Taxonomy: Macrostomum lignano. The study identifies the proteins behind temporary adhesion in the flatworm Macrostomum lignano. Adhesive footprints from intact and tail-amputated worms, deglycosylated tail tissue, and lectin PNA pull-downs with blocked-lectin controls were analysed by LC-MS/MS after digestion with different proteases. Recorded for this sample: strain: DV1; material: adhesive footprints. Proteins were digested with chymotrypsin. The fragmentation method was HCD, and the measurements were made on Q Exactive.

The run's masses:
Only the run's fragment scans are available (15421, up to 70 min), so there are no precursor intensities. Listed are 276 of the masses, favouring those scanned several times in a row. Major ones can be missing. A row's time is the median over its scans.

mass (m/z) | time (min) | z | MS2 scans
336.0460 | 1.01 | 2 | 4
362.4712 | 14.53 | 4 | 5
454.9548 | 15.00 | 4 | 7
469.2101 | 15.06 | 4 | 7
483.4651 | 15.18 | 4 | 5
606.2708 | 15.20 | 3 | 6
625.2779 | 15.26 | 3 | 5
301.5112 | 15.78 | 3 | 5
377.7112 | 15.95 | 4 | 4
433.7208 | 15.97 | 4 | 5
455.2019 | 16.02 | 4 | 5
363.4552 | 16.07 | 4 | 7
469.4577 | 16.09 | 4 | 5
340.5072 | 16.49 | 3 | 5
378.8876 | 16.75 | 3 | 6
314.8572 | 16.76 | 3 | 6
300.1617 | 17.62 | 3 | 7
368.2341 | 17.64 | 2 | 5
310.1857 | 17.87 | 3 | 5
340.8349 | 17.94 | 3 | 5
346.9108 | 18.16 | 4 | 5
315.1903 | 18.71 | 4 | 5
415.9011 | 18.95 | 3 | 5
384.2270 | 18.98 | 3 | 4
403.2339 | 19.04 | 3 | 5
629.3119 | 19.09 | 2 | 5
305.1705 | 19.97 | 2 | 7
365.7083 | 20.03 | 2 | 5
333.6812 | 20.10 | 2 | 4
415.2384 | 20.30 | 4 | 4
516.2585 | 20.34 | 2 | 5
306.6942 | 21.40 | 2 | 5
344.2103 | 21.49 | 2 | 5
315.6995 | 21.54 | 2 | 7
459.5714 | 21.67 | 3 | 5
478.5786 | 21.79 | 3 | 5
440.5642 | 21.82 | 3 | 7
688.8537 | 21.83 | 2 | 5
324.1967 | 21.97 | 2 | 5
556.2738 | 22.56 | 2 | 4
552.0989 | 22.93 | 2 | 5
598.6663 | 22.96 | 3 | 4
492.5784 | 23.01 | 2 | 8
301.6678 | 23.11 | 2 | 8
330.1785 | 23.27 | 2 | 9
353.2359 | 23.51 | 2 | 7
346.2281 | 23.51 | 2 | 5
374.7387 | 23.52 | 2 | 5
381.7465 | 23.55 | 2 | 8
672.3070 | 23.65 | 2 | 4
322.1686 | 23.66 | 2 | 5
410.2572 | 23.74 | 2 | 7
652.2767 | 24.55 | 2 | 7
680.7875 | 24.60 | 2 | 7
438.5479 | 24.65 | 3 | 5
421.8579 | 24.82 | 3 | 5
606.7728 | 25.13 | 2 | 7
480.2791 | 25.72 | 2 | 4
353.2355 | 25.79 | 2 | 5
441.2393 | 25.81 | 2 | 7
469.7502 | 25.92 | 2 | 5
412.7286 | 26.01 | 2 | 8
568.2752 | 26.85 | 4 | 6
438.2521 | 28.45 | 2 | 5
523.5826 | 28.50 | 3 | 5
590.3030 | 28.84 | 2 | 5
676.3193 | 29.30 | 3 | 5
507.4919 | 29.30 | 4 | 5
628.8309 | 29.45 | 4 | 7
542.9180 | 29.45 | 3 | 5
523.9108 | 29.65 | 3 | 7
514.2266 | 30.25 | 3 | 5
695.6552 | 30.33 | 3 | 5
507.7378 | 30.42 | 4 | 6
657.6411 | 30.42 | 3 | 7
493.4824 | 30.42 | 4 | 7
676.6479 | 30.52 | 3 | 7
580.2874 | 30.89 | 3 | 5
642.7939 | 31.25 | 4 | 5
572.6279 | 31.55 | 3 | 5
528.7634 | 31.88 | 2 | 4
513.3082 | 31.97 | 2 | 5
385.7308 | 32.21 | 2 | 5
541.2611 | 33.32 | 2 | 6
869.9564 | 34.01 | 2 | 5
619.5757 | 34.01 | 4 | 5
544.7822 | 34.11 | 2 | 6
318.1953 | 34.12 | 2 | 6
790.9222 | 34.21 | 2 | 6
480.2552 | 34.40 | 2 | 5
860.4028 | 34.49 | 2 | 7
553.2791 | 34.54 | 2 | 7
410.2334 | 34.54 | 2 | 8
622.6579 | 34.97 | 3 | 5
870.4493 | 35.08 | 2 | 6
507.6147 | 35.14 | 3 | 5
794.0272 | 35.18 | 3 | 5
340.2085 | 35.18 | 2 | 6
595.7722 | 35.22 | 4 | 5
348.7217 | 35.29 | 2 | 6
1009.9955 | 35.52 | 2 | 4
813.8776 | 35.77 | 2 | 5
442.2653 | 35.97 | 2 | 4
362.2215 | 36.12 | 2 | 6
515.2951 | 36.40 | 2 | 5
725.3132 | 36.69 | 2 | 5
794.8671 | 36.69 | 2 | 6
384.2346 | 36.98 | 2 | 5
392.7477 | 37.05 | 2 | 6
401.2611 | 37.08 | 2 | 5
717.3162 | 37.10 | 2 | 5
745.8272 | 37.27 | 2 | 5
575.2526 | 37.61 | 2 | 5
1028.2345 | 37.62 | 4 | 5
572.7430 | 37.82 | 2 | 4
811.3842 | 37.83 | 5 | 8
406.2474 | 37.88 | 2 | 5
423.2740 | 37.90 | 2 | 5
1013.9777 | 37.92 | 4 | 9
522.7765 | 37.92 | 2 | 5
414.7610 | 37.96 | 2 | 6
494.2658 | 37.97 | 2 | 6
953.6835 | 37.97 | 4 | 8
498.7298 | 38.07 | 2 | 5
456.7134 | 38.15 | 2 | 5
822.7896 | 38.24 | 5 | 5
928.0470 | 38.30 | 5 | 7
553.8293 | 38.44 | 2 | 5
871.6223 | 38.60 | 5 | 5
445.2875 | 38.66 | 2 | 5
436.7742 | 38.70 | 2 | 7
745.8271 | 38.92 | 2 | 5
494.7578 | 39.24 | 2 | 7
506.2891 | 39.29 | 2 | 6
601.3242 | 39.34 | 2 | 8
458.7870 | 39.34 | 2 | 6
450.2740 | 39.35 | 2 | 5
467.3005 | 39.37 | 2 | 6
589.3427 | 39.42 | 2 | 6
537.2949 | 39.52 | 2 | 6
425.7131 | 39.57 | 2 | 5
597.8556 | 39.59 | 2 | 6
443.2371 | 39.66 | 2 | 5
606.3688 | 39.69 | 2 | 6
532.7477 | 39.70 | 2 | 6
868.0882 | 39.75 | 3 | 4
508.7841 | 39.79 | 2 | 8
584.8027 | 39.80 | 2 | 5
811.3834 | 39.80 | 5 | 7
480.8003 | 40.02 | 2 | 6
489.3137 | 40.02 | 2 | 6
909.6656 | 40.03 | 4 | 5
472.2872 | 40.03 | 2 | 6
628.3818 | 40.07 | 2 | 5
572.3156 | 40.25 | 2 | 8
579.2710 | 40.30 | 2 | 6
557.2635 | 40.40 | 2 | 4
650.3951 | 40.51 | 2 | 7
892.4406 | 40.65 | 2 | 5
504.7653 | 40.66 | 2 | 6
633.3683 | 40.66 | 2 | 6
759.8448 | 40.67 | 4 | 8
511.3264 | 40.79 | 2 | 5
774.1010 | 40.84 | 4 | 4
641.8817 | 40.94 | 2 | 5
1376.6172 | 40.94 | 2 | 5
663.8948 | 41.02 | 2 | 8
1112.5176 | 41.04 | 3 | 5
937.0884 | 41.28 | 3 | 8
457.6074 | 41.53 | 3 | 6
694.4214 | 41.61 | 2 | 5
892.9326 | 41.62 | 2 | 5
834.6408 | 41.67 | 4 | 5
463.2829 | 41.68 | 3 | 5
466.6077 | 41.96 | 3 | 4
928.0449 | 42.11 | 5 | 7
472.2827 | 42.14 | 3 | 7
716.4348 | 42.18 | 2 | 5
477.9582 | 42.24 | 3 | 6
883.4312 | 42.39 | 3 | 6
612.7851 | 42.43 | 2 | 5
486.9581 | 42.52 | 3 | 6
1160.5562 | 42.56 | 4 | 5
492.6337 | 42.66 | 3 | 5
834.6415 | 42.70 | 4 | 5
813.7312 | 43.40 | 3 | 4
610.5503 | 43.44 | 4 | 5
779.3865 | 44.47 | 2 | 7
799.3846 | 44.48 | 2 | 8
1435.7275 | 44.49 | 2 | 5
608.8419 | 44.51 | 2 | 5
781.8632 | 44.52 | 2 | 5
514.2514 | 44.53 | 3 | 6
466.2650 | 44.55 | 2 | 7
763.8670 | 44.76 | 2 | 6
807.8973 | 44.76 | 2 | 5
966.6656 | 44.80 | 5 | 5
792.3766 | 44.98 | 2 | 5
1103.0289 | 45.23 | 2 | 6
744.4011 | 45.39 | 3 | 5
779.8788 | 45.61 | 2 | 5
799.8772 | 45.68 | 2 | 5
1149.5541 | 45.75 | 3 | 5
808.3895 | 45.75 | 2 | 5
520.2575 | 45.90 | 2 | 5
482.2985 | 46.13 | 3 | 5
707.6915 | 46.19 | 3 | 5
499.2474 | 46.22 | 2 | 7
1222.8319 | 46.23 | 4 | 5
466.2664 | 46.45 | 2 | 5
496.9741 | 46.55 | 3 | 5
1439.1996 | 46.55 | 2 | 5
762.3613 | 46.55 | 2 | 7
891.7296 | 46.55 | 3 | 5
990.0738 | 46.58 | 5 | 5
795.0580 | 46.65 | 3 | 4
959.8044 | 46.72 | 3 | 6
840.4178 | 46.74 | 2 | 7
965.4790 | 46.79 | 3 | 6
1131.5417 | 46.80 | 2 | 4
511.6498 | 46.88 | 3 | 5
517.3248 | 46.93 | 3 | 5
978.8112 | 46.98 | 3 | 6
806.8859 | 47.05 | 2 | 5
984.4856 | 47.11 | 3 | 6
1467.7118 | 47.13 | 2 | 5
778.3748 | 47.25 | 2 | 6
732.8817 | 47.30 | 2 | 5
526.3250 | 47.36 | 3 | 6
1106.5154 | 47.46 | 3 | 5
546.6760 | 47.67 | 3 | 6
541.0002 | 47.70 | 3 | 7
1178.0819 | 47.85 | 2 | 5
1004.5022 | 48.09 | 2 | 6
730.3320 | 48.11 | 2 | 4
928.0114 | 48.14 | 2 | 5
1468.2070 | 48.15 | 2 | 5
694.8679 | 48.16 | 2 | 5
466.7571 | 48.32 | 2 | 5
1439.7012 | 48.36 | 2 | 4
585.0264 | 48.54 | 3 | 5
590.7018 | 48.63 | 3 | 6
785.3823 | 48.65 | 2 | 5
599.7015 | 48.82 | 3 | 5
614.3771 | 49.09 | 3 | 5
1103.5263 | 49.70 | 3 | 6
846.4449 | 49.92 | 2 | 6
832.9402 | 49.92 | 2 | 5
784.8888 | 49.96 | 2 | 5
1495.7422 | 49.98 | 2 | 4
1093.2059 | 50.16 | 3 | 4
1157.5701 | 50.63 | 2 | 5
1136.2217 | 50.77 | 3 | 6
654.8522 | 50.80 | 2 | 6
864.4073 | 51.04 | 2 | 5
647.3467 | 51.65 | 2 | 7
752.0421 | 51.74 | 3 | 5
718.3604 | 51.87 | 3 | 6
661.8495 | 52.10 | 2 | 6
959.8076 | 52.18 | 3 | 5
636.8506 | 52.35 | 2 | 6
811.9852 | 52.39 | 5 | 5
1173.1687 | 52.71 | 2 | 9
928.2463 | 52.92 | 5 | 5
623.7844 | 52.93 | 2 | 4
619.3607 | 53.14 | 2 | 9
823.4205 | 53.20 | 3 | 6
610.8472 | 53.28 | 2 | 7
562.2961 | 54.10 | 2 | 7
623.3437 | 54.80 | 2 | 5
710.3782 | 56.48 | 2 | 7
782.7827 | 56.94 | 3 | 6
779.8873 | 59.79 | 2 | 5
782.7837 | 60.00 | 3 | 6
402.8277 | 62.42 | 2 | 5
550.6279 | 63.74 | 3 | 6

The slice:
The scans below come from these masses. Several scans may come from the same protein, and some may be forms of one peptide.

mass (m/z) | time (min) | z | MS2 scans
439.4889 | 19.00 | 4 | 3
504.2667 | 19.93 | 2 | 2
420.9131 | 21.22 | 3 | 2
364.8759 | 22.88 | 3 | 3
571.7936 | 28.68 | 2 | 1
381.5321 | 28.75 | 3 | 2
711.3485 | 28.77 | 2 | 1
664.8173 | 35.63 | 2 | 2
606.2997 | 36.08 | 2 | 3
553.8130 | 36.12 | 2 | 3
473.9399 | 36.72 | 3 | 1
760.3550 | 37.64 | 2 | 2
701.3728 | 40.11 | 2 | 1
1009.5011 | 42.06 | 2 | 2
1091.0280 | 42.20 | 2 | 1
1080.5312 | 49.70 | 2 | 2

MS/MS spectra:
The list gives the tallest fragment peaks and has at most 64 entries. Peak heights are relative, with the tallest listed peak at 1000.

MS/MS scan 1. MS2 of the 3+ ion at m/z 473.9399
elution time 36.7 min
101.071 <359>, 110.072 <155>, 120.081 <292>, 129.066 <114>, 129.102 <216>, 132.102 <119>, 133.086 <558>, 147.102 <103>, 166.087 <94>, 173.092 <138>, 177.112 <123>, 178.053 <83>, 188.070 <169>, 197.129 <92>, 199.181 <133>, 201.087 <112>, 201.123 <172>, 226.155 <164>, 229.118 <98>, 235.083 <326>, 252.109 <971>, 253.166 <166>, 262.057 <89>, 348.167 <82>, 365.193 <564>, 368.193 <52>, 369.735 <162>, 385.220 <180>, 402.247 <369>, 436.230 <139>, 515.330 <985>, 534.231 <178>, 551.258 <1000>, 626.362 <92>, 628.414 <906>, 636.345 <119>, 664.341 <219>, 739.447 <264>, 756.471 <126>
Candidate: NHIADIQIIRNL
Confidence in the match: firm, 99%
Source protein: VWFD domain-containing protein (A0A1I8GGF5)
What each peak is: 551.26: b5 | 515.33: y4 | 252.11: b2 | 628.41: y5 | 365.19: b3 | 402.25: y3 | 101.07: immonium Q | 235.08: b2-NH3 | 739.45: y6-NH3 | 664.34: b6 | 385.22: y3-NH3 | 534.23: b5-NH3 | 110.07: immonium H | 436.23: b4 | 756.47: y6 | 132.10: y1 | 636.35: b11-NH3++ | 229.12: y2-NH3 | 348.17: b3-NH3

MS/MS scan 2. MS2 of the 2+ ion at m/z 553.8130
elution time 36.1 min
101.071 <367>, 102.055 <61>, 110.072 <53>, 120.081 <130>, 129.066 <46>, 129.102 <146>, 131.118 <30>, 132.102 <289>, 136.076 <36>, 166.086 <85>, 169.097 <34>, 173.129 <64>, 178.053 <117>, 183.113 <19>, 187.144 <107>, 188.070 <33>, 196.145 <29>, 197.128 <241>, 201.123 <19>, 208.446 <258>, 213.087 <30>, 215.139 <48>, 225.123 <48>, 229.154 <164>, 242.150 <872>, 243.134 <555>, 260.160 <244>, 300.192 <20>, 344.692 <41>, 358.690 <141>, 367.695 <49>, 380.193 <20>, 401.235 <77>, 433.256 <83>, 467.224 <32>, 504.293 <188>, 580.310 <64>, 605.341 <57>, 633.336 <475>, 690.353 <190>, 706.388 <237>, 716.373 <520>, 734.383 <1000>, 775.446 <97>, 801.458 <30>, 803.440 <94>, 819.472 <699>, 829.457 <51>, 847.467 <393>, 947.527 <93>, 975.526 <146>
Candidate: RYLAETIQL
Confidence in the match: good, 95%
Source protein: VWFD domain-containing protein (A0A1I8GGF5)
What each peak is: 734.38: b6 | 242.15: y2-H2O | 819.47: a7 | 243.13: y2-NH3 | 716.37: b6-H2O | 633.34: b5 | 847.47: b7 | 101.07: immonium Q | 132.10: y1 | 260.16: y2 | 197.13: int(TI-H2O) | 706.39: a6 | 504.29: b4 | 975.53: b8 | 358.69: b6-H2O++ | 187.14: int(TI-CO) | 947.53: a8 | 433.26: b3 | 102.06: immonium E | 605.34: a5 | 829.46: b7-H2O | 367.70: b6++ | 215.14: int(TI) | 136.08: immonium Y

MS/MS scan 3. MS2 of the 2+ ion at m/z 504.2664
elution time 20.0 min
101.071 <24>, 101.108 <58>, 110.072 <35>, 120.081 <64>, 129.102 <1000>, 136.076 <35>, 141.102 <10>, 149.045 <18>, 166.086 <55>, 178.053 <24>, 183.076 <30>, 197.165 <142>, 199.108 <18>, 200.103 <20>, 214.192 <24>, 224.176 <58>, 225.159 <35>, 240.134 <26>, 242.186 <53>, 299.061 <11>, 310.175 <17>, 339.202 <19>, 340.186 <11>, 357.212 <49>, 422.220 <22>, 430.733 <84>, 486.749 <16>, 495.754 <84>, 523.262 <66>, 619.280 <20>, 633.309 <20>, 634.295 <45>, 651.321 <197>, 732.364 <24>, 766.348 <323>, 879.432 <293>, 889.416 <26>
Candidate: KLDQGRGSF
Confidence in the match: firm, 98%
Source protein: VWFD domain-containing protein (A0A1I8GGF5)
What each peak is: 766.35: y7 | 879.43: y8 | 651.32: y6 | 495.75: parent-NH3++ | 523.26: y5 | 120.08: immonium F | 224.18: b2-H2O | 101.11: a1 | 166.09: y1 | 242.19: b2 | 357.21: b3 | 634.30: y6-NH3 | 225.16: b2-NH3 | 101.07: immonium Q | 214.19: a2 | 633.31: y6-H2O | 339.20: b3-H2O | 340.19: b3-NH3

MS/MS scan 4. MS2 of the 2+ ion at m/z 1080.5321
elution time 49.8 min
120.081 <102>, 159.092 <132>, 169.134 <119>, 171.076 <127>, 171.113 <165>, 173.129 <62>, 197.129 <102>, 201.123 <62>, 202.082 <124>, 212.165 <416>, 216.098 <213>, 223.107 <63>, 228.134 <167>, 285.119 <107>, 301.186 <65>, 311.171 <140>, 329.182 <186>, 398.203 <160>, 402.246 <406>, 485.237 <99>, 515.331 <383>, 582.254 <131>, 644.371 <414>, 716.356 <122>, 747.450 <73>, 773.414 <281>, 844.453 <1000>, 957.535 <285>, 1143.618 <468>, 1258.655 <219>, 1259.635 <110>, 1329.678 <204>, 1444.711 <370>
Candidate: LGGTSSNVDADWIAEEIRNL
Confidence in the match: firm, 99%
Source protein: VWFD domain-containing protein (A0A1I8GGF5)
What each peak is: 844.45: y7 | 1143.62: y9 | 644.37: y5 | 402.25: y3 | 515.33: y4 | 1444.71: y12 | 957.54: y8 | 773.41: y6 | 216.10: int(GGT) | 1329.68: y11 | 329.18: b4 | 228.13: b3 | 171.11: b2 | 398.20: b5-H2O | 311.17: b4-H2O | 159.09: immonium W | 202.08: int(SN) | 716.36: b8 | 485.24: b6-H2O | 301.19: a4

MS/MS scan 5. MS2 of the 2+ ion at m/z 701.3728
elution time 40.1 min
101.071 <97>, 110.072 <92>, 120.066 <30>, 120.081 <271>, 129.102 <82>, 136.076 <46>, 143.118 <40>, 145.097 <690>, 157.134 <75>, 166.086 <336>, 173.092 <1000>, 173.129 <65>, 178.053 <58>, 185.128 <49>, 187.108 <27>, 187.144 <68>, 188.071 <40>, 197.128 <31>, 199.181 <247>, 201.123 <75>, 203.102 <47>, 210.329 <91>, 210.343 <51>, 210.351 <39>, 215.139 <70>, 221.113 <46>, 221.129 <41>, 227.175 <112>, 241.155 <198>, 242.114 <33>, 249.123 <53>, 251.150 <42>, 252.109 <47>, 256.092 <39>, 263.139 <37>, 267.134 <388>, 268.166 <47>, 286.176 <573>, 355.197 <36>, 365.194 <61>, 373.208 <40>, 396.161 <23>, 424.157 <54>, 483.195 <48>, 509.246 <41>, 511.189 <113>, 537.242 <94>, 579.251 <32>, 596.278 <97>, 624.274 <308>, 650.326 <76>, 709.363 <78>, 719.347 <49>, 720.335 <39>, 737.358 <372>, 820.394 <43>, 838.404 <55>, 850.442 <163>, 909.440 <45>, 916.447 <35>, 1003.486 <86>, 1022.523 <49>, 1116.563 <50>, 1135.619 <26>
Candidate: TAILSGDNHLITF
Confidence in the match: firm, 99%
Source protein: VWFD domain-containing protein (A0A1I8GGF5)
What each peak is: 173.09: b2 | 145.10: a2 | 286.18: b3 | 267.13: y2 | 166.09: y1 | 120.08: immonium F | 199.18: int(IL-CO) | 227.18: int(IL) | 110.07: immonium H | 1003.49: y9 | 157.13: int(AI-CO) | 201.12: int(LS) | 215.14: int(IT) | 187.14: int(IT-CO) | 173.13: int(LS-CO) | 365.19: int(NHL) | 424.16: int(GDNH) | 249.12: y2-H2O | 1116.56: y10 | 185.13: int(AI) | 1022.52: b10 | 268.17: b3-H2O | 252.11: int(NH) | 909.44: b9 | 251.15: int(HL) | 916.45: y8 | 197.13: int(IT-H2O) | 1135.62: b11

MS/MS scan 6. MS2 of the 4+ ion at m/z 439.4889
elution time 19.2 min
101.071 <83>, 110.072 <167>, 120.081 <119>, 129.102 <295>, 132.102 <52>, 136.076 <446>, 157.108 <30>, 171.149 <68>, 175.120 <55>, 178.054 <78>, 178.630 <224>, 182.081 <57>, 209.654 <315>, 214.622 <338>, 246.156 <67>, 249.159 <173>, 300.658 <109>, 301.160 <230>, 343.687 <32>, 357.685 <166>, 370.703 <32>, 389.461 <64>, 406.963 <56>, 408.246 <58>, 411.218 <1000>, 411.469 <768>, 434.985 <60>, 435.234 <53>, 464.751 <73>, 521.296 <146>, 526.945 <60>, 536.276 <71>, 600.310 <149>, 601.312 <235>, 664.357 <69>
Candidate: RRDSAQPERQVRGSL
Confidence in the match: good, 90%
Source protein: VWFD domain-containing protein (A0A1I8GGF5)
What each peak is: 214.62: b3++ | 357.69: b6++ | 521.30: y9++ | 101.07: immonium Q | 664.36: y12++ | 434.99: parent-H2O++++ | 408.25: y7++ | 435.23: parent-NH3++++ | 132.10: y1 | 157.11: b2++

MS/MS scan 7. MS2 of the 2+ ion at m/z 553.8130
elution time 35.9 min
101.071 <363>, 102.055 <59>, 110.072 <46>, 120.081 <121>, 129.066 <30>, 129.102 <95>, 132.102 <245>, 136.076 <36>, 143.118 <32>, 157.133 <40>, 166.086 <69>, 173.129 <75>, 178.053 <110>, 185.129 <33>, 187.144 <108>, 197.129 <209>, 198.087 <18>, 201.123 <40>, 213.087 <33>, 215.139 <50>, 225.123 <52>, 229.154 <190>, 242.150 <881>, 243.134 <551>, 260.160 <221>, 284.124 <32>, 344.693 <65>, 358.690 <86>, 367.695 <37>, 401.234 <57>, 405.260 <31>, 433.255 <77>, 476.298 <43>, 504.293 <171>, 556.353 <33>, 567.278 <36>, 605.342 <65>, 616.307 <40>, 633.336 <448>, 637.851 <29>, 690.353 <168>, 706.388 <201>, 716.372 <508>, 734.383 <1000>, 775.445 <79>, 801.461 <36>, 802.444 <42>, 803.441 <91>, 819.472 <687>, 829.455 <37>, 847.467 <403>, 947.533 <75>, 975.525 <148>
Same precursor as scan 2 and at about the same time. The peaks in common include that scan's b4, b5, b6, b6++, b7, b8, y1 and y2.
Candidate: RYLAETIQL
Confidence in the match: good, 95%
Source protein: VWFD domain-containing protein (A0A1I8GGF5)
What each peak is: 734.38: b6 | 242.15: y2-H2O | 819.47: a7 | 243.13: y2-NH3 | 716.37: b6-H2O | 633.34: b5 | 847.47: b7 | 101.07: immonium Q | 132.10: y1 | 260.16: y2 | 197.13: int(TI-H2O) | 706.39: a6 | 504.29: b4 | 975.53: b8 | 187.14: int(TI-CO) | 358.69: b6-H2O++ | 433.26: b3 | 947.53: a8 | 605.34: a5 | 102.06: immonium E | 215.14: int(TI) | 476.30: a4 | 157.13: int(LA-CO) | 616.31: b5-NH3 | 367.70: b6++ | 829.46: b7-H2O | 136.08: immonium Y | 185.13: int(LA) | 405.26: a3

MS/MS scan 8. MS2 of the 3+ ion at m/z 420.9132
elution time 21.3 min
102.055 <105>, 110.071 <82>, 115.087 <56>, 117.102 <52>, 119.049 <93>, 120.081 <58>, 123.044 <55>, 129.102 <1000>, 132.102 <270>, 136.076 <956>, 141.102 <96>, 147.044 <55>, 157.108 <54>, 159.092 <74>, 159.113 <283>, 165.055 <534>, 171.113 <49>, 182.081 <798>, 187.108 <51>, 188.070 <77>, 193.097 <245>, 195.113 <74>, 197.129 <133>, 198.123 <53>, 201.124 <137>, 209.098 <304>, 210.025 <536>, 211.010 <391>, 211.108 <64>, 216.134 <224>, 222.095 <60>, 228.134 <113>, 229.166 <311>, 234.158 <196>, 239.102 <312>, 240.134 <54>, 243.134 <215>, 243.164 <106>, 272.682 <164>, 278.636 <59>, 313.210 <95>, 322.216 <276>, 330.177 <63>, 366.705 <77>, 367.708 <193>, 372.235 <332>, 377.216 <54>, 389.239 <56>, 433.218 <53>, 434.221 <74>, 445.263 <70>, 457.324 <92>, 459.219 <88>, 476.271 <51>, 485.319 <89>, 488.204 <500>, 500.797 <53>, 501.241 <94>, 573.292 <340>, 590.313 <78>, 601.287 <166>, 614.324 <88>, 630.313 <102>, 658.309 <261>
Candidate: RSKISVNSKEL
Confidence in the match: firm, 98%
Source protein: VWFD domain-containing protein (A0A1I8GGF5)
What each peak is: 573.29: y5-NH3 | 372.24: b3 | 132.10: y1 | 243.13: y2-H2O | 234.16: b4-H2O++ | 243.16: b4++ | 102.06: immonium E | 457.32: a4 | 485.32: b4 | 590.31: y5 | 389.24: y3 | 500.80: b9++ | 476.27: y4

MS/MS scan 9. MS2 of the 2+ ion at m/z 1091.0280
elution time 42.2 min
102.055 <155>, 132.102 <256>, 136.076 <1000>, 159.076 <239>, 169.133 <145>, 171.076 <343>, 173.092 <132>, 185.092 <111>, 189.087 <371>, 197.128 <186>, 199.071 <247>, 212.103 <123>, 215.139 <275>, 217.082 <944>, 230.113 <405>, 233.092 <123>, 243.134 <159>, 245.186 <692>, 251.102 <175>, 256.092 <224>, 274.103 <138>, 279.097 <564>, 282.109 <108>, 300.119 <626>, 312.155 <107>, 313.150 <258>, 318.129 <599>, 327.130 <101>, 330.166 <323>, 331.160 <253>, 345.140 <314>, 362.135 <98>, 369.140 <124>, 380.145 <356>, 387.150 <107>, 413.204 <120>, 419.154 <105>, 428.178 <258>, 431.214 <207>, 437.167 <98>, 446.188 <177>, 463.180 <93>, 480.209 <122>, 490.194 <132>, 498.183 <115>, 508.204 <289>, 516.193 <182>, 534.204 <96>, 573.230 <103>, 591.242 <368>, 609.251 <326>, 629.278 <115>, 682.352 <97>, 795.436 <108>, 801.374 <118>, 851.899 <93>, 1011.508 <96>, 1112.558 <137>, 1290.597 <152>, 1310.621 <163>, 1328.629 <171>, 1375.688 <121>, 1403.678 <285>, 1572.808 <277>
Candidate: YDTGATPVEREALSETSELL
Confidence in the match: good, 90%
Source protein: VWFD domain-containing protein (A0A1I8GGF5)
What each peak is: 136.08: immonium Y | 245.19: y2 | 300.12: int(SET-H2O) | 318.13: int(SET) | 279.10: b2 | 230.11: int(TGA) | 591.24: b6-H2O | 380.15: b3 | 609.25: b6 | 330.17: int(LSE) | 345.14: int(DTGA) | 508.20: b5 | 1403.68: b13 | 1572.81: y14 | 132.10: y1 | 331.16: int(TGAT) | 256.09: int(DTG-H2O) | 431.21: int(LSET) | 251.10: a2 | 102.06: immonium E | 1290.60: b12 | 274.10: int(DTG) | 490.19: b5-H2O | 212.10: int(TGA-H2O) | 480.21: a5 | 1375.69: a13 | 801.37: b15-H2O++ | 312.16: int(LSE-H2O) | 419.15: b4-H2O | 437.17: b4 | 362.14: b3-H2O | 682.35: int(PVEREA) | 851.90: b16-H2O++

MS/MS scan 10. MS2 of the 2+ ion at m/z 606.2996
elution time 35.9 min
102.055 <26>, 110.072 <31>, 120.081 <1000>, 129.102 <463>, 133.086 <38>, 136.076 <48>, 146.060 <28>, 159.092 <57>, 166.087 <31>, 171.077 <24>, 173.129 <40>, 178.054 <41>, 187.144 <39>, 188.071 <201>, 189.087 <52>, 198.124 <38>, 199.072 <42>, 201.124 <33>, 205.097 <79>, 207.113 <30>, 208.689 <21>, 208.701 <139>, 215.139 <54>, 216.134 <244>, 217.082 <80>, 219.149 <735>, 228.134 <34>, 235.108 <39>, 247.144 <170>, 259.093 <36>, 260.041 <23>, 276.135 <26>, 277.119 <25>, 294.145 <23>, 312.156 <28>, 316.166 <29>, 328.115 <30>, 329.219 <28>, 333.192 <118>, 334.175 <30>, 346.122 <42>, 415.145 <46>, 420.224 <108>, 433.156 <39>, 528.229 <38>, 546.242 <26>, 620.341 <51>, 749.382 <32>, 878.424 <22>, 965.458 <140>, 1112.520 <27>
Candidate: VFSEESLSKW
Confidence in the match: firm, 99%
Source protein: VWFD domain-containing protein (A0A1I8GGF5)
What each peak is: 120.08: immonium F | 219.15: a2 | 216.13: int(SK) | 247.14: b2 | 965.46: y8 | 333.19: y2 | 420.22: y3 | 217.08: int(SE) | 205.10: y1 | 159.09: immonium W | 189.09: int(SE-CO) | 620.34: y5 | 199.07: int(SE-H2O) | 346.12: int(SEE) | 173.13: int(SL-CO) | 235.11: int(FS) | 433.16: int(SEES) | 198.12: int(SK-H2O) | 259.09: int(EE) | 201.12: int(SL) | 749.38: y6 | 207.11: int(FS-CO) | 334.18: b3 | 328.12: int(SEE-H2O) | 316.17: b3-H2O | 329.22: int(LSK) | 1112.52: y9 | 102.06: immonium E | 878.42: y7

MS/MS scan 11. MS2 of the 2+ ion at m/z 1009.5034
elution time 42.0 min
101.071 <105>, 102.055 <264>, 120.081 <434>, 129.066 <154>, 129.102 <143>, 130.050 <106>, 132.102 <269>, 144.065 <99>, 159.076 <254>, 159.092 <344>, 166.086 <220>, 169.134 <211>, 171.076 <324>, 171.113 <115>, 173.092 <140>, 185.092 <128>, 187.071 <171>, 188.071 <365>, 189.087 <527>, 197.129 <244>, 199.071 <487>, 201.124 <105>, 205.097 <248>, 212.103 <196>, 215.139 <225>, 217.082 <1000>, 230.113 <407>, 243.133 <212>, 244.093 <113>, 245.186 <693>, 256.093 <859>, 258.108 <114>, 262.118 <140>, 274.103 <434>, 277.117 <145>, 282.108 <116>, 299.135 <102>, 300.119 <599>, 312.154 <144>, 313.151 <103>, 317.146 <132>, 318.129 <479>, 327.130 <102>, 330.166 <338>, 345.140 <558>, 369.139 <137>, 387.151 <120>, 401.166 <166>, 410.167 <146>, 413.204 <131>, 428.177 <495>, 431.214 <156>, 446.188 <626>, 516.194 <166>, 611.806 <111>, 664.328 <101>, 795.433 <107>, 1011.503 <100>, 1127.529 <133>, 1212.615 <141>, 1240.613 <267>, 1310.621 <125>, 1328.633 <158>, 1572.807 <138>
Against scan 9, the neutral mass is about 163.05 Da lighter. The peaks in common include that scan's y1, y2 and y14. Shifted by that mass: that scan's b12 to 1127.53 (b11 here), b13 to 1240.61 (b12 here).
Candidate: DTGATPVEREALSETSELL
Confidence in the match: firm, 99%
Source protein: VWFD domain-containing protein (A0A1I8GGF5)
What each peak is: 217.08: b2 | 256.09: b3-H2O | 245.19: y2 | 446.19: b5 | 300.12: int(SET-H2O) | 345.14: b4 | 189.09: a2 | 428.18: b5-H2O | 199.07: b2-H2O | 318.13: int(SET) | 274.10: b3 | 230.11: int(TGA) | 330.17: int(LSE) | 132.10: y1 | 1240.61: b12 | 102.06: immonium E | 159.08: int(TG) | 197.13: int(PV) | 215.14: int(EL-CO) | 243.13: int(EL) | 169.13: int(PV-CO) | 212.10: int(TGA-H2O) | 431.21: int(LSET) | 129.07: int(GA) | 312.15: int(LSE-H2O) | 1212.62: a12 | 173.09: int(AT) | 1572.81: y14 | 1127.53: b11 | 317.15: a4 | 1310.62: b13-NH3 | 611.81: b12-H2O++ | 201.12: int(LS) | 101.07: int(GA-CO) | 327.13: b4-H2O | 664.33: b13++

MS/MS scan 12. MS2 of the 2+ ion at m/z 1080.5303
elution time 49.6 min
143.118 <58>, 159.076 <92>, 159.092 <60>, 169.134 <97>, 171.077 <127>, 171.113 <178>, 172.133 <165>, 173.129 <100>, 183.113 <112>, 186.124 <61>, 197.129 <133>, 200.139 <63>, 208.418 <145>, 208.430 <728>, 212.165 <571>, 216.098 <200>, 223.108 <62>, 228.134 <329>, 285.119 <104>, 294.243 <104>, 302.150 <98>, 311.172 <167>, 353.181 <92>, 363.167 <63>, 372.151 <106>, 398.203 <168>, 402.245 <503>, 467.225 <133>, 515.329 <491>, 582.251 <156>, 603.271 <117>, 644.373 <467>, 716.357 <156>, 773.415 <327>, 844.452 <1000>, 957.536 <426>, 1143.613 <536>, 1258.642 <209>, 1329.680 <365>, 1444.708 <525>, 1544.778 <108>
Same precursor as scan 4 and at about the same time. Shared peaks include scan 4's y4, y5, y6, y7, y8, y9, y11 and y12.
Candidate: LGGTSSNVDADWIAEEIRNL
Confidence in the match: firm, 99%
Source protein: VWFD domain-containing protein (A0A1I8GGF5)
What each peak is: 844.45: y7 | 1143.61: y9 | 1444.71: y12 | 402.25: y3 | 515.33: y4 | 644.37: y5 | 957.54: y8 | 1329.68: y11 | 228.13: b3 | 773.42: y6 | 1258.64: y10 | 216.10: int(GGT) | 171.11: b2 | 398.20: b5-H2O | 311.17: b4-H2O | 716.36: b8 | 159.08: int(GT) | 200.14: a3 | 159.09: immonium W | 143.12: a2

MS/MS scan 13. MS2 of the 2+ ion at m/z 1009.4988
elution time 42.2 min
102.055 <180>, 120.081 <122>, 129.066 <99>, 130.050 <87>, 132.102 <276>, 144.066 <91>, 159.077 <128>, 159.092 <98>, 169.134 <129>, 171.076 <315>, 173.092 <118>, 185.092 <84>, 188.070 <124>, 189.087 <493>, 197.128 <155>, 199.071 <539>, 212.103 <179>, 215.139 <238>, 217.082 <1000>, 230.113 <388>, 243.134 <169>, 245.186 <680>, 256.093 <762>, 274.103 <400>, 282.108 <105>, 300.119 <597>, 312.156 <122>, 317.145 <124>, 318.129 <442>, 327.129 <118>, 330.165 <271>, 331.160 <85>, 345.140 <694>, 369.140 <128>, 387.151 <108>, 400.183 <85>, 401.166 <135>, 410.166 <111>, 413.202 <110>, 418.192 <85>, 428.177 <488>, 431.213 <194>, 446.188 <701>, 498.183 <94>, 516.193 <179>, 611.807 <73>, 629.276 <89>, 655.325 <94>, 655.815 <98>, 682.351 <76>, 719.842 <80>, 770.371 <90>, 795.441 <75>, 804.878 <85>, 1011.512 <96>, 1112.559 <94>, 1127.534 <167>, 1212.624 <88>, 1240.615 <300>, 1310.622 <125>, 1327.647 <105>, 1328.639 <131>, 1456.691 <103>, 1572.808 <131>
Same precursor as scan 11 and at about the same time. Shared peaks include scan 11's b3, b4, b5, b11, b12, y1, y2 and y14.
Candidate: DTGATPVEREALSETSELL
Confidence in the match: firm, 99%
Source protein: VWFD domain-containing protein (A0A1I8GGF5)
What each peak is: 217.08: b2 | 256.09: b3-H2O | 446.19: b5 | 345.14: b4 | 245.19: y2 | 300.12: int(SET-H2O) | 199.07: b2-H2O | 189.09: a2 | 428.18: b5-H2O | 318.13: int(SET) | 274.10: b3 | 230.11: int(TGA) | 1240.62: b12 | 132.10: y1 | 330.17: int(LSE) | 215.14: int(EL-CO) | 431.21: int(LSET) | 102.06: immonium E | 212.10: int(TGA-H2O) | 243.13: int(EL) | 1127.53: b11 | 197.13: int(PV) | 1572.81: y14 | 1328.64: b13 iso1 | 169.13: int(PV-CO) | 159.08: int(TG) | 1310.62: b13-NH3 | 317.15: a4 | 312.16: int(LSE-H2O) | 327.13: b4-H2O | 173.09: int(AT) | 1327.65: b13 | 1456.69: b14 | 129.07: int(GA) | 655.82: b13-NH3++ | 655.33: b13-H2O++ | 770.37: b15-H2O++ | 1212.62: a12 | 418.19: a5 | 331.16: int(TGAT) | 719.84: b14-H2O++ | 682.35: int(PVEREA) | 611.81: b12-H2O++

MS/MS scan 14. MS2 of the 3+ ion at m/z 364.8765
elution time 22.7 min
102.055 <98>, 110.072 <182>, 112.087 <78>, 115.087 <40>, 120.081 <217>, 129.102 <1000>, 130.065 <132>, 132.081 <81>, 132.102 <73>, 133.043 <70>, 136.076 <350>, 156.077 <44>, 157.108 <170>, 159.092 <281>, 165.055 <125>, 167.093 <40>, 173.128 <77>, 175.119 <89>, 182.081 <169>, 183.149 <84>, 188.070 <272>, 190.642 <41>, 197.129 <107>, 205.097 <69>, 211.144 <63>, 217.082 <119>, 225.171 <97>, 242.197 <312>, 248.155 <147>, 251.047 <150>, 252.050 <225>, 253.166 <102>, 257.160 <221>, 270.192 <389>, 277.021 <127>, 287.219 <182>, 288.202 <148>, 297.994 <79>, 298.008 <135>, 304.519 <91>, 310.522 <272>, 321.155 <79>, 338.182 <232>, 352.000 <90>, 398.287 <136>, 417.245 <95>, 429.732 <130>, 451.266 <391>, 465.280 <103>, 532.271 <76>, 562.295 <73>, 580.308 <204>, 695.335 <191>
Candidate: RLKDEIRY
Confidence in the match: firm, 99%
Source protein: VWFD domain-containing protein (A0A1I8GGF5)
What each peak is: 451.27: y3 | 270.19: b2 | 136.08: immonium Y | 242.20: a2 | 338.18: y2 | 257.16: b4++ | 580.31: y4 | 695.34: y5 | 182.08: y1 | 248.16: b4-H2O++ | 398.29: b3 | 253.17: b2-NH3 | 102.06: immonium E | 321.16: y2-NH3 | 112.09: immonium R-NH3 | 562.30: y4-H2O | 190.64: b3-H2O++

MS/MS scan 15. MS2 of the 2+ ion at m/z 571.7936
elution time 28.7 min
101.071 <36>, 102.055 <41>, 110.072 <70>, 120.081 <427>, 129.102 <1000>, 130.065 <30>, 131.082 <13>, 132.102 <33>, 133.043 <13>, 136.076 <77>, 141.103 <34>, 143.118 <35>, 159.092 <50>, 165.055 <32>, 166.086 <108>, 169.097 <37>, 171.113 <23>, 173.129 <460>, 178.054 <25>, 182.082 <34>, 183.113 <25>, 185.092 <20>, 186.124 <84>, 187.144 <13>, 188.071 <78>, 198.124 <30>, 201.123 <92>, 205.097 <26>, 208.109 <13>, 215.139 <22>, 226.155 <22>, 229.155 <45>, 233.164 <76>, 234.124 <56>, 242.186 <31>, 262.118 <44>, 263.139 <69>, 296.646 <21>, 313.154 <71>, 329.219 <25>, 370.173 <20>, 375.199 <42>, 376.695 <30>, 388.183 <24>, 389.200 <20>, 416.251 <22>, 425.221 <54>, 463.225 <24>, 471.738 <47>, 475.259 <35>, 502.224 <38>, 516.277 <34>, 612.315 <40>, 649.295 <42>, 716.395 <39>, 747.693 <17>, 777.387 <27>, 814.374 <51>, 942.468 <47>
Candidate: SLKSDGKNFF
Confidence in the match: firm, 99%
Source protein: VWFD domain-containing protein (A0A1I8GGF5)
What each peak is: 173.13: a2 | 120.08: immonium F | 166.09: y1 | 201.12: b2 | 313.15: y2 | 814.37: y7 | 942.47: y8 | 471.74: y8++ | 612.32: y5 | 716.40: b7 | 183.11: b2-H2O | 329.22: b3 | 388.18: int(KSDG) | 463.23: y8-NH3++ | 416.25: b4

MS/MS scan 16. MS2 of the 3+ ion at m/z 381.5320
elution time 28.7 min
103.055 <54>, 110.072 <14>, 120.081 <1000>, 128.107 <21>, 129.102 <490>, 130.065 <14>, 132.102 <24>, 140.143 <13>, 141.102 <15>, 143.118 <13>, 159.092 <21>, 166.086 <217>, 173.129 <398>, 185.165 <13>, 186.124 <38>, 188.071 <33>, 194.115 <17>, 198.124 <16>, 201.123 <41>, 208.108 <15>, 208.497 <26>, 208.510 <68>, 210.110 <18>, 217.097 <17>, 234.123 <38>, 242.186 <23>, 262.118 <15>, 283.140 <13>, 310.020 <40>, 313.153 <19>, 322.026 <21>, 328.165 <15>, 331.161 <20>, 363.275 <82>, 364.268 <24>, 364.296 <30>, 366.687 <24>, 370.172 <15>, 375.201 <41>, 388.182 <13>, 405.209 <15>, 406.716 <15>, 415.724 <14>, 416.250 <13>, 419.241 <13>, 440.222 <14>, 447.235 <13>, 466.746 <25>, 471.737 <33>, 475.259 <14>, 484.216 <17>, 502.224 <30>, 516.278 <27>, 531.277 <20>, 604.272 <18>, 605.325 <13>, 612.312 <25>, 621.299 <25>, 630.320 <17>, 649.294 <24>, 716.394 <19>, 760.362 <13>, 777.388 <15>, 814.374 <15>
Same neutral mass as scan 15, at another charge and at about the same time. Recurring here: scan 15's b2, b4, b7, y1, y2, y5, y7 and y8++.
Candidate: SLKSDGKNFF
Confidence in the match: firm, 99%
Source protein: VWFD domain-containing protein (A0A1I8GGF5)
What each peak is: 120.08: immonium F | 173.13: a2 | 166.09: y1 | 201.12: b2 | 234.12: int(NF-CO) | 186.12: int(GK) | 471.74: y8++ | 612.31: y5 | 242.19: int(LK) | 331.16: int(KSD) | 531.28: b5 | 716.39: b7 | 313.15: y2 | 262.12: int(NF) | 406.72: b8-H2O++ | 814.37: y7 | 415.72: b8++ | 447.24: int(GKNF) | 416.25: b4 | 388.18: int(KSDG)

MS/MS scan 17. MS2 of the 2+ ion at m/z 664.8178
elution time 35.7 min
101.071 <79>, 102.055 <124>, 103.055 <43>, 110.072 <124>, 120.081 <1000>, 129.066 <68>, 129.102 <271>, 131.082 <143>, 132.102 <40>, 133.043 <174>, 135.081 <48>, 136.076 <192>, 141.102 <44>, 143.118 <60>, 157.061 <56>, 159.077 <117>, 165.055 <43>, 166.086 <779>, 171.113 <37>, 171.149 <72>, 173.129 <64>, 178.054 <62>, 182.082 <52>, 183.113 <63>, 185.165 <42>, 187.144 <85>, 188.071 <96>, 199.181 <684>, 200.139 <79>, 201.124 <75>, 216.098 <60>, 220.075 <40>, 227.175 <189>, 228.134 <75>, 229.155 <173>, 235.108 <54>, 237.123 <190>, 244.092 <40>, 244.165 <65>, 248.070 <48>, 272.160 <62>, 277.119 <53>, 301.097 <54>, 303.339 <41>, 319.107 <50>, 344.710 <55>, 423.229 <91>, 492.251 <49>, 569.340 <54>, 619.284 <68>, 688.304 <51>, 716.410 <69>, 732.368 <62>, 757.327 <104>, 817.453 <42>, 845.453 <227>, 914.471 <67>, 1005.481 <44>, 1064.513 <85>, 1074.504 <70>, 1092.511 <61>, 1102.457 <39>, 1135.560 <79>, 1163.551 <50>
Candidate: LIARDFEC[+57.0215]SAF
Confidence in the match: firm, 98%
Source protein: VWFD domain-containing protein (A0A1I8GGF5)
What each peak is: 120.08: immonium F | 166.09: y1 | 199.18: a2 | 845.45: b7 | 237.12: y2 | 227.18: b2 | 133.04: immonium C(cam) | 131.08: int(SA-CO) | 102.06: immonium E | 159.08: int(SA) | 423.23: b7++ | 1064.51: a9 | 1135.56: a10 | 1074.50: b9-H2O | 716.41: b6 | 1092.51: b9 | 301.10: int(C[+57.0215]SA-H2O) | 569.34: b5 | 277.12: int(FE) | 319.11: int(C[+57.0215]SA) | 1163.55: b10 | 248.07: int(C[+57.0215]S) | 1005.48: b8 | 817.45: a7 | 220.08: int(C[+57.0215]S-CO) | 1102.46: y9

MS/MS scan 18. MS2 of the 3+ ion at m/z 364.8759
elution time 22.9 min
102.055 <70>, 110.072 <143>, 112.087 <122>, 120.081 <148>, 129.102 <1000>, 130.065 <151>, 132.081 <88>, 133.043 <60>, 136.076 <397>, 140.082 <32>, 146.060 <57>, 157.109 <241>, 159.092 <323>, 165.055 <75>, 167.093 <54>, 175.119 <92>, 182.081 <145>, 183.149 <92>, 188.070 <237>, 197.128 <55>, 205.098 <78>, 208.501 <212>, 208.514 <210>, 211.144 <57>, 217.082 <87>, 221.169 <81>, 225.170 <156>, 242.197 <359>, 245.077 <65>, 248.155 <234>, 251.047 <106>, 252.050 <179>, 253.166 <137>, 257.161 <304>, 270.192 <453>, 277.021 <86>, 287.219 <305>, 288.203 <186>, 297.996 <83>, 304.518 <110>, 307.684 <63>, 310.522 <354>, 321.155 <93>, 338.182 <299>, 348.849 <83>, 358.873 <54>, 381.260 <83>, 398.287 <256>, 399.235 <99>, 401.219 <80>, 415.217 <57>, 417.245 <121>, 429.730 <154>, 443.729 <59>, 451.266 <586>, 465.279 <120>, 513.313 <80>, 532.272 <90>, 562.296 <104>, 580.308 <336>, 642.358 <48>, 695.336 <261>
The same precursor as scan 14 and at about the same time. Shared peaks include that scan's b2, b3, b4++, y1, y2, y3, y4 and y5.
Candidate: RLKDEIRY
Confidence in the match: firm, 99%
Source protein: VWFD domain-containing protein (A0A1I8GGF5)
What each peak is: 451.27: y3 | 270.19: b2 | 136.08: immonium Y | 242.20: a2 | 580.31: y4 | 257.16: b4++ | 338.18: y2 | 695.34: y5 | 398.29: b3 | 248.16: b4-H2O++ | 182.08: y1 | 253.17: b2-NH3 | 112.09: immonium R-NH3 | 562.30: y4-H2O | 399.24: int(EIR) | 321.16: y2-NH3 | 217.08: int(DE-CO) | 381.26: b3-NH3 | 513.31: b4 | 102.06: immonium E | 245.08: int(DE) | 358.87: parent-H2O+++ | 642.36: b5

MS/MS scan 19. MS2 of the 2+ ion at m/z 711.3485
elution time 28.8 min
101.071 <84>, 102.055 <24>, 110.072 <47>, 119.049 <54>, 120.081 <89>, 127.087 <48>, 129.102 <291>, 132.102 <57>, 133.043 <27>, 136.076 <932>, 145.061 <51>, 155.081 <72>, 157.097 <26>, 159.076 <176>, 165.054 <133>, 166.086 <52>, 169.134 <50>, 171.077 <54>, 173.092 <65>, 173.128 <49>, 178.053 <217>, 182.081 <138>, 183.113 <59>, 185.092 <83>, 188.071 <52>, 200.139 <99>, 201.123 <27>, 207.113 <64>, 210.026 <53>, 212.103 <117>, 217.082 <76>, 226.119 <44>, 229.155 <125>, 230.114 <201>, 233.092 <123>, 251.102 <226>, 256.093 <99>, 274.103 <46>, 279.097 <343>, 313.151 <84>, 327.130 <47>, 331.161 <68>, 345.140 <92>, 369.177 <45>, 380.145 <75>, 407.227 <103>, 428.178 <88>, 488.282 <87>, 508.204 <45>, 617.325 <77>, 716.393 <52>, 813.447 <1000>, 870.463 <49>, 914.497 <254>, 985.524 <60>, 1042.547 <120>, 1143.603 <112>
Compared with scan 9, this peptide measures about 759.36 Da lighter. The peaks in common include scan 9's b2, b3, b5 and y1. Moved by the same mass: that scan's y14 to 813.45 (y7 here).
Candidate: YDTGATPVEREAL
Confidence in the match: firm, 99%
Source protein: VWFD domain-containing protein (A0A1I8GGF5)
What each peak is: 813.45: y7 | 136.08: immonium Y | 279.10: b2 | 914.50: y8 | 251.10: a2 | 230.11: int(TGA) | 159.08: int(TG) | 1042.55: y10 | 212.10: int(TGA-H2O) | 1143.60: y11 | 407.23: y7++ | 256.09: int(DTG-H2O) | 345.14: int(DTGA) | 488.28: y4 | 617.33: y5 | 217.08: int(DT) | 380.15: b3 | 155.08: int(AT-H2O) | 331.16: int(TGAT) | 173.09: int(AT) | 985.52: y9 | 132.10: y1 | 716.39: y6 | 274.10: int(DTG) | 508.20: b5 | 102.06: immonium E

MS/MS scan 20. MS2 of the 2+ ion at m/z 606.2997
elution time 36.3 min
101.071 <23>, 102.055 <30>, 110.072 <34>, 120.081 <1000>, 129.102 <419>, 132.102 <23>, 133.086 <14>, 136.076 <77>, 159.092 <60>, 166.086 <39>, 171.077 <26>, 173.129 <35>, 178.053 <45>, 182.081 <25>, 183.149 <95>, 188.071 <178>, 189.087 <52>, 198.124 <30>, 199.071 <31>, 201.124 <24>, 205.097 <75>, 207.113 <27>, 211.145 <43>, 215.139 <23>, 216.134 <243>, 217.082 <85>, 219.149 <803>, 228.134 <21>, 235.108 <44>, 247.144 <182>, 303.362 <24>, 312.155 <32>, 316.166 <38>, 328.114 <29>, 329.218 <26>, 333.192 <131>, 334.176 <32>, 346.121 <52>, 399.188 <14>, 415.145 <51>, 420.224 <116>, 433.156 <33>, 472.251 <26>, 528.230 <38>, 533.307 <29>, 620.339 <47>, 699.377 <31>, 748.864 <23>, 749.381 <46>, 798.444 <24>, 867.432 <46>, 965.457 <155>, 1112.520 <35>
The same precursor as scan 10 and at about the same time. The peaks in common include that scan's b3, y1, y2, y3, y5, y6, y8 and y9.
Candidate: VFSEESLSKW
Confidence in the match: firm, 99%
Source protein: VWFD domain-containing protein (A0A1I8GGF5)
What each peak is: 120.08: immonium F | 219.15: a2 | 216.13: int(SK) | 247.14: b2 | 965.46: y8 | 333.19: y2 | 420.22: y3 | 217.08: int(SE) | 205.10: y1 | 159.09: immonium W | 189.09: int(SE-CO) | 346.12: int(SEE) | 620.34: y5 | 749.38: y6 | 235.11: int(FS) | 316.17: b3-H2O | 1112.52: y9 | 173.13: int(SL-CO) | 433.16: int(SEES) | 334.18: b3 | 199.07: int(SE-H2O) | 198.12: int(SK-H2O) | 102.06: immonium E | 328.11: int(SEE-H2O) | 533.31: y4 | 207.11: int(FS-CO) | 329.22: int(LSK) | 201.12: int(SL)

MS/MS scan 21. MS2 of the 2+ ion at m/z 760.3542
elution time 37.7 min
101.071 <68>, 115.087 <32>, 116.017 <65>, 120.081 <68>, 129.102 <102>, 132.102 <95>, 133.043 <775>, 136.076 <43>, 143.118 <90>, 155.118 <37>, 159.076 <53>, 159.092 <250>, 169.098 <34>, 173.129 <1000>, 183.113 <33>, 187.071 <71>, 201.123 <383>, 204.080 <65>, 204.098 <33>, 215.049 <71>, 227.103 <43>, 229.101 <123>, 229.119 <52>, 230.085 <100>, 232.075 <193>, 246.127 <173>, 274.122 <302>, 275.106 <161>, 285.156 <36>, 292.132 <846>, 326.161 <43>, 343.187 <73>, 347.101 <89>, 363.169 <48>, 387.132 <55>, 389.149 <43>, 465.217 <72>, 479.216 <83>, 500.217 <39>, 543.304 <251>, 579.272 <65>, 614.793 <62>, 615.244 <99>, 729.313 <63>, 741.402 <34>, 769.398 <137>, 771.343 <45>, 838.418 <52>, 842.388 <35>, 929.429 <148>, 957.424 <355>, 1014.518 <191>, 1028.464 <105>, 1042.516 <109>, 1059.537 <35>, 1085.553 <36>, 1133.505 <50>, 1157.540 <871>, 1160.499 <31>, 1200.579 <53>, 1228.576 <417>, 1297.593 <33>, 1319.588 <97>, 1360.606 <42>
Candidate: TVWRPEC[+57.0215]IDAC[+57.0215]L
Confidence in the match: firm, 99%
Source protein: VWFD domain-containing protein (A0A1I8GGF5)
What each peak is: 173.13: a2 | 1157.54: b9 | 292.13: y2 | 133.04: immonium C(cam) | 1228.58: b10 | 201.12: b2 | 274.12: y2-H2O | 543.30: b4 | 159.09: immonium W | 232.08: int(AC[+57.0215]) | 1014.52: a8 | 929.43: b7 | 769.40: b6 | 1042.52: b8 | 615.24: int(PEC[+57.0215]ID) | 1319.59: y10 | 132.10: y1 | 347.10: int(DAC[+57.0215]) | 343.19: int(WR) | 465.22: b7++ | 187.07: int(DA) | 579.27: b9++ | 204.08: int(AC[+57.0215]-CO) | 614.79: b10++ | 387.13: int(PEC[+57.0215]) | 159.08: int(DA-CO) | 1200.58: a10 | 229.12: int(ID) | 1133.51: y9 | 363.17: y3 | 389.15: int(C[+57.0215]ID) | 227.10: int(PE) | 500.22: int(PEC[+57.0215]I) | 741.40: a6 | 183.11: b2-H2O

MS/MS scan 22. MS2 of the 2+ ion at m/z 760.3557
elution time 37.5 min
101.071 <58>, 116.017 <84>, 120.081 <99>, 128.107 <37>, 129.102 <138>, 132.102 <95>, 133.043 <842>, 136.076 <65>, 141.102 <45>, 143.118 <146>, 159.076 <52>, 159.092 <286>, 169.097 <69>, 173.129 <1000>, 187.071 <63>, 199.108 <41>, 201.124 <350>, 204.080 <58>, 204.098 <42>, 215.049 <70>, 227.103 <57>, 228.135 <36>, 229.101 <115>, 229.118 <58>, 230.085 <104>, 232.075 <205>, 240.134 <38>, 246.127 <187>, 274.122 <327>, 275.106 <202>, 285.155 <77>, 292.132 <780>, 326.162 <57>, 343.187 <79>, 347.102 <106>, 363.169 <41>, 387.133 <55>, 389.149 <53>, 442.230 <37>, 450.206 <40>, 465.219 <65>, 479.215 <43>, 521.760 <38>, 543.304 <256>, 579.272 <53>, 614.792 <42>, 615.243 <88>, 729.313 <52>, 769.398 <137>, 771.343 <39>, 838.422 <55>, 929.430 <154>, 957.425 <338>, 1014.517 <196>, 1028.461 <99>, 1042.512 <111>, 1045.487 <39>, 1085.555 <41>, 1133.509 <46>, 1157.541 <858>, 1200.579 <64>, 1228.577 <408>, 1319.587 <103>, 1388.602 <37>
The same precursor as scan 21 and at about the same time. Recurring here: that scan's b9++, b10, b10++, y1, y2, y3, y9 and y10.
Candidate: TVWRPEC[+57.0215]IDAC[+57.0215]L
Confidence in the match: firm, 99%
Source protein: VWFD domain-containing protein (A0A1I8GGF5)
What each peak is: 173.13: a2 | 1157.54: b9 | 133.04: immonium C(cam) | 292.13: y2 | 1228.58: b10 | 201.12: b2 | 274.12: y2-H2O | 159.09: immonium W | 543.30: b4 | 232.08: int(AC[+57.0215]) | 1014.52: a8 | 929.43: b7 | 769.40: b6 | 1042.51: b8 | 347.10: int(DAC[+57.0215]) | 1319.59: y10 | 132.10: y1 | 615.24: int(PEC[+57.0215]ID) | 343.19: int(WR) | 465.22: b7++ | 1200.58: a10 | 187.07: int(DA) | 229.12: int(ID) | 204.08: int(AC[+57.0215]-CO) | 227.10: int(PE) | 387.13: int(PEC[+57.0215]) | 579.27: b9++ | 389.15: int(C[+57.0215]ID) | 159.08: int(DA-CO) | 1133.51: y9 | 614.79: b10++ | 199.11: int(PE-CO) | 363.17: y3 | 521.76: b8++ | 1388.60: b11

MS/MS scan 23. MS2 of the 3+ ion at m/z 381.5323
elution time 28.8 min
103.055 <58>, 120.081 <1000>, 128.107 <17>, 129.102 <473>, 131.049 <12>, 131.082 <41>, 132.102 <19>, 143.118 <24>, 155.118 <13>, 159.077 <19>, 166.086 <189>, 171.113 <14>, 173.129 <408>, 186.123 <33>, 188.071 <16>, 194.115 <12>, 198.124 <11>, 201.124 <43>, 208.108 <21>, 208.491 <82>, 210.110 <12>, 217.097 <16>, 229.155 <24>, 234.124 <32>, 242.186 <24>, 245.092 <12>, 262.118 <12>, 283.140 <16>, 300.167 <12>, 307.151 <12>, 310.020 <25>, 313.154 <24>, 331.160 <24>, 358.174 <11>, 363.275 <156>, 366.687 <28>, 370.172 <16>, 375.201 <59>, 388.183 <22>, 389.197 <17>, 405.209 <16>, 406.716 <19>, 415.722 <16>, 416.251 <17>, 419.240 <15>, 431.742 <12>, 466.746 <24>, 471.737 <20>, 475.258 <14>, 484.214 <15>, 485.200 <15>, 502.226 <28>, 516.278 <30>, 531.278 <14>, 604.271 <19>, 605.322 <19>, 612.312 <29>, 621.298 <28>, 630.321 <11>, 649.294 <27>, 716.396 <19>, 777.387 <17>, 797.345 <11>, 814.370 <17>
The same precursor as scan 16 and at about the same time. Recurring here: that scan's b5, b7, b8++, y1, y2, y5, y7 and y8++.
Candidate: SLKSDGKNFF
Confidence in the match: firm, 99%
Source protein: VWFD domain-containing protein (A0A1I8GGF5)
What each peak is: 120.08: immonium F | 173.13: a2 | 166.09: y1 | 201.12: b2 | 186.12: int(GK) | 234.12: int(NF-CO) | 612.31: y5 | 331.16: int(KSD) | 313.15: y2 | 242.19: int(LK) | 388.18: int(KSDG) | 471.74: y8++ | 716.40: b7 | 406.72: b8-H2O++ | 416.25: b4 | 814.37: y7 | 415.72: b8++ | 531.28: b5 | 300.17: int(GKN) | 262.12: int(NF) | 797.35: y7-NH3

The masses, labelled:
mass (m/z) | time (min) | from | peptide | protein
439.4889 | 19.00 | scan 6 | RRDSAQPERQVRGSL | VWFD domain-containing protein (A0A1I8GGF5)
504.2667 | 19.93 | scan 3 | KLDQGRGSF | VWFD domain-containing protein (A0A1I8GGF5)
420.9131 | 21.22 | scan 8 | RSKISVNSKEL | VWFD domain-containing protein (A0A1I8GGF5)
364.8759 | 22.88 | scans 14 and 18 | RLKDEIRY | VWFD domain-containing protein (A0A1I8GGF5)
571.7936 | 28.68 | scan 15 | SLKSDGKNFF | VWFD domain-containing protein (A0A1I8GGF5)
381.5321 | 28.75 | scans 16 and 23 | SLKSDGKNFF | VWFD domain-containing protein (A0A1I8GGF5)
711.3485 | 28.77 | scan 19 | YDTGATPVEREAL | VWFD domain-containing protein (A0A1I8GGF5)
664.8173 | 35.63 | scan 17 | LIARDFEC[+57.0215]SAF | VWFD domain-containing protein (A0A1I8GGF5)
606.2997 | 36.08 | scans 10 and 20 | VFSEESLSKW | VWFD domain-containing protein (A0A1I8GGF5)
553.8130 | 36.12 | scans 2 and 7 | RYLAETIQL | VWFD domain-containing protein (A0A1I8GGF5)
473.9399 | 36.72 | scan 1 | NHIADIQIIRNL | VWFD domain-containing protein (A0A1I8GGF5)
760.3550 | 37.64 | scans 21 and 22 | TVWRPEC[+57.0215]IDAC[+57.0215]L | VWFD domain-containing protein (A0A1I8GGF5)
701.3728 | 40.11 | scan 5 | TAILSGDNHLITF | VWFD domain-containing protein (A0A1I8GGF5)
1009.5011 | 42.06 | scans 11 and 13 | DTGATPVEREALSETSELL | VWFD domain-containing protein (A0A1I8GGF5)
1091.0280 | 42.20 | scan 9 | YDTGATPVEREALSETSELL | VWFD domain-containing protein (A0A1I8GGF5)
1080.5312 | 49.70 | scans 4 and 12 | LGGTSSNVDADWIAEEIRNL | VWFD domain-containing protein (A0A1I8GGF5)

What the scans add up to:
- Scans 1, 2, 3, 4, 5, 6, 7, 8, 9, 10, 11, 12, 13, 14, 15, 16, 17, 18, 19, 20, 21, 22 and 23: 15 peptides of VWFD domain-containing protein (A0A1I8GGF5). These scans cover residues 2842-2851, 2881-2889, 2908-2918, 3004-3023, 3208-3219, 3231-3250, 3253-3271, 3283-3302, 3376-3388, 3402-3412 and 3419-3433 of its 3924 residues.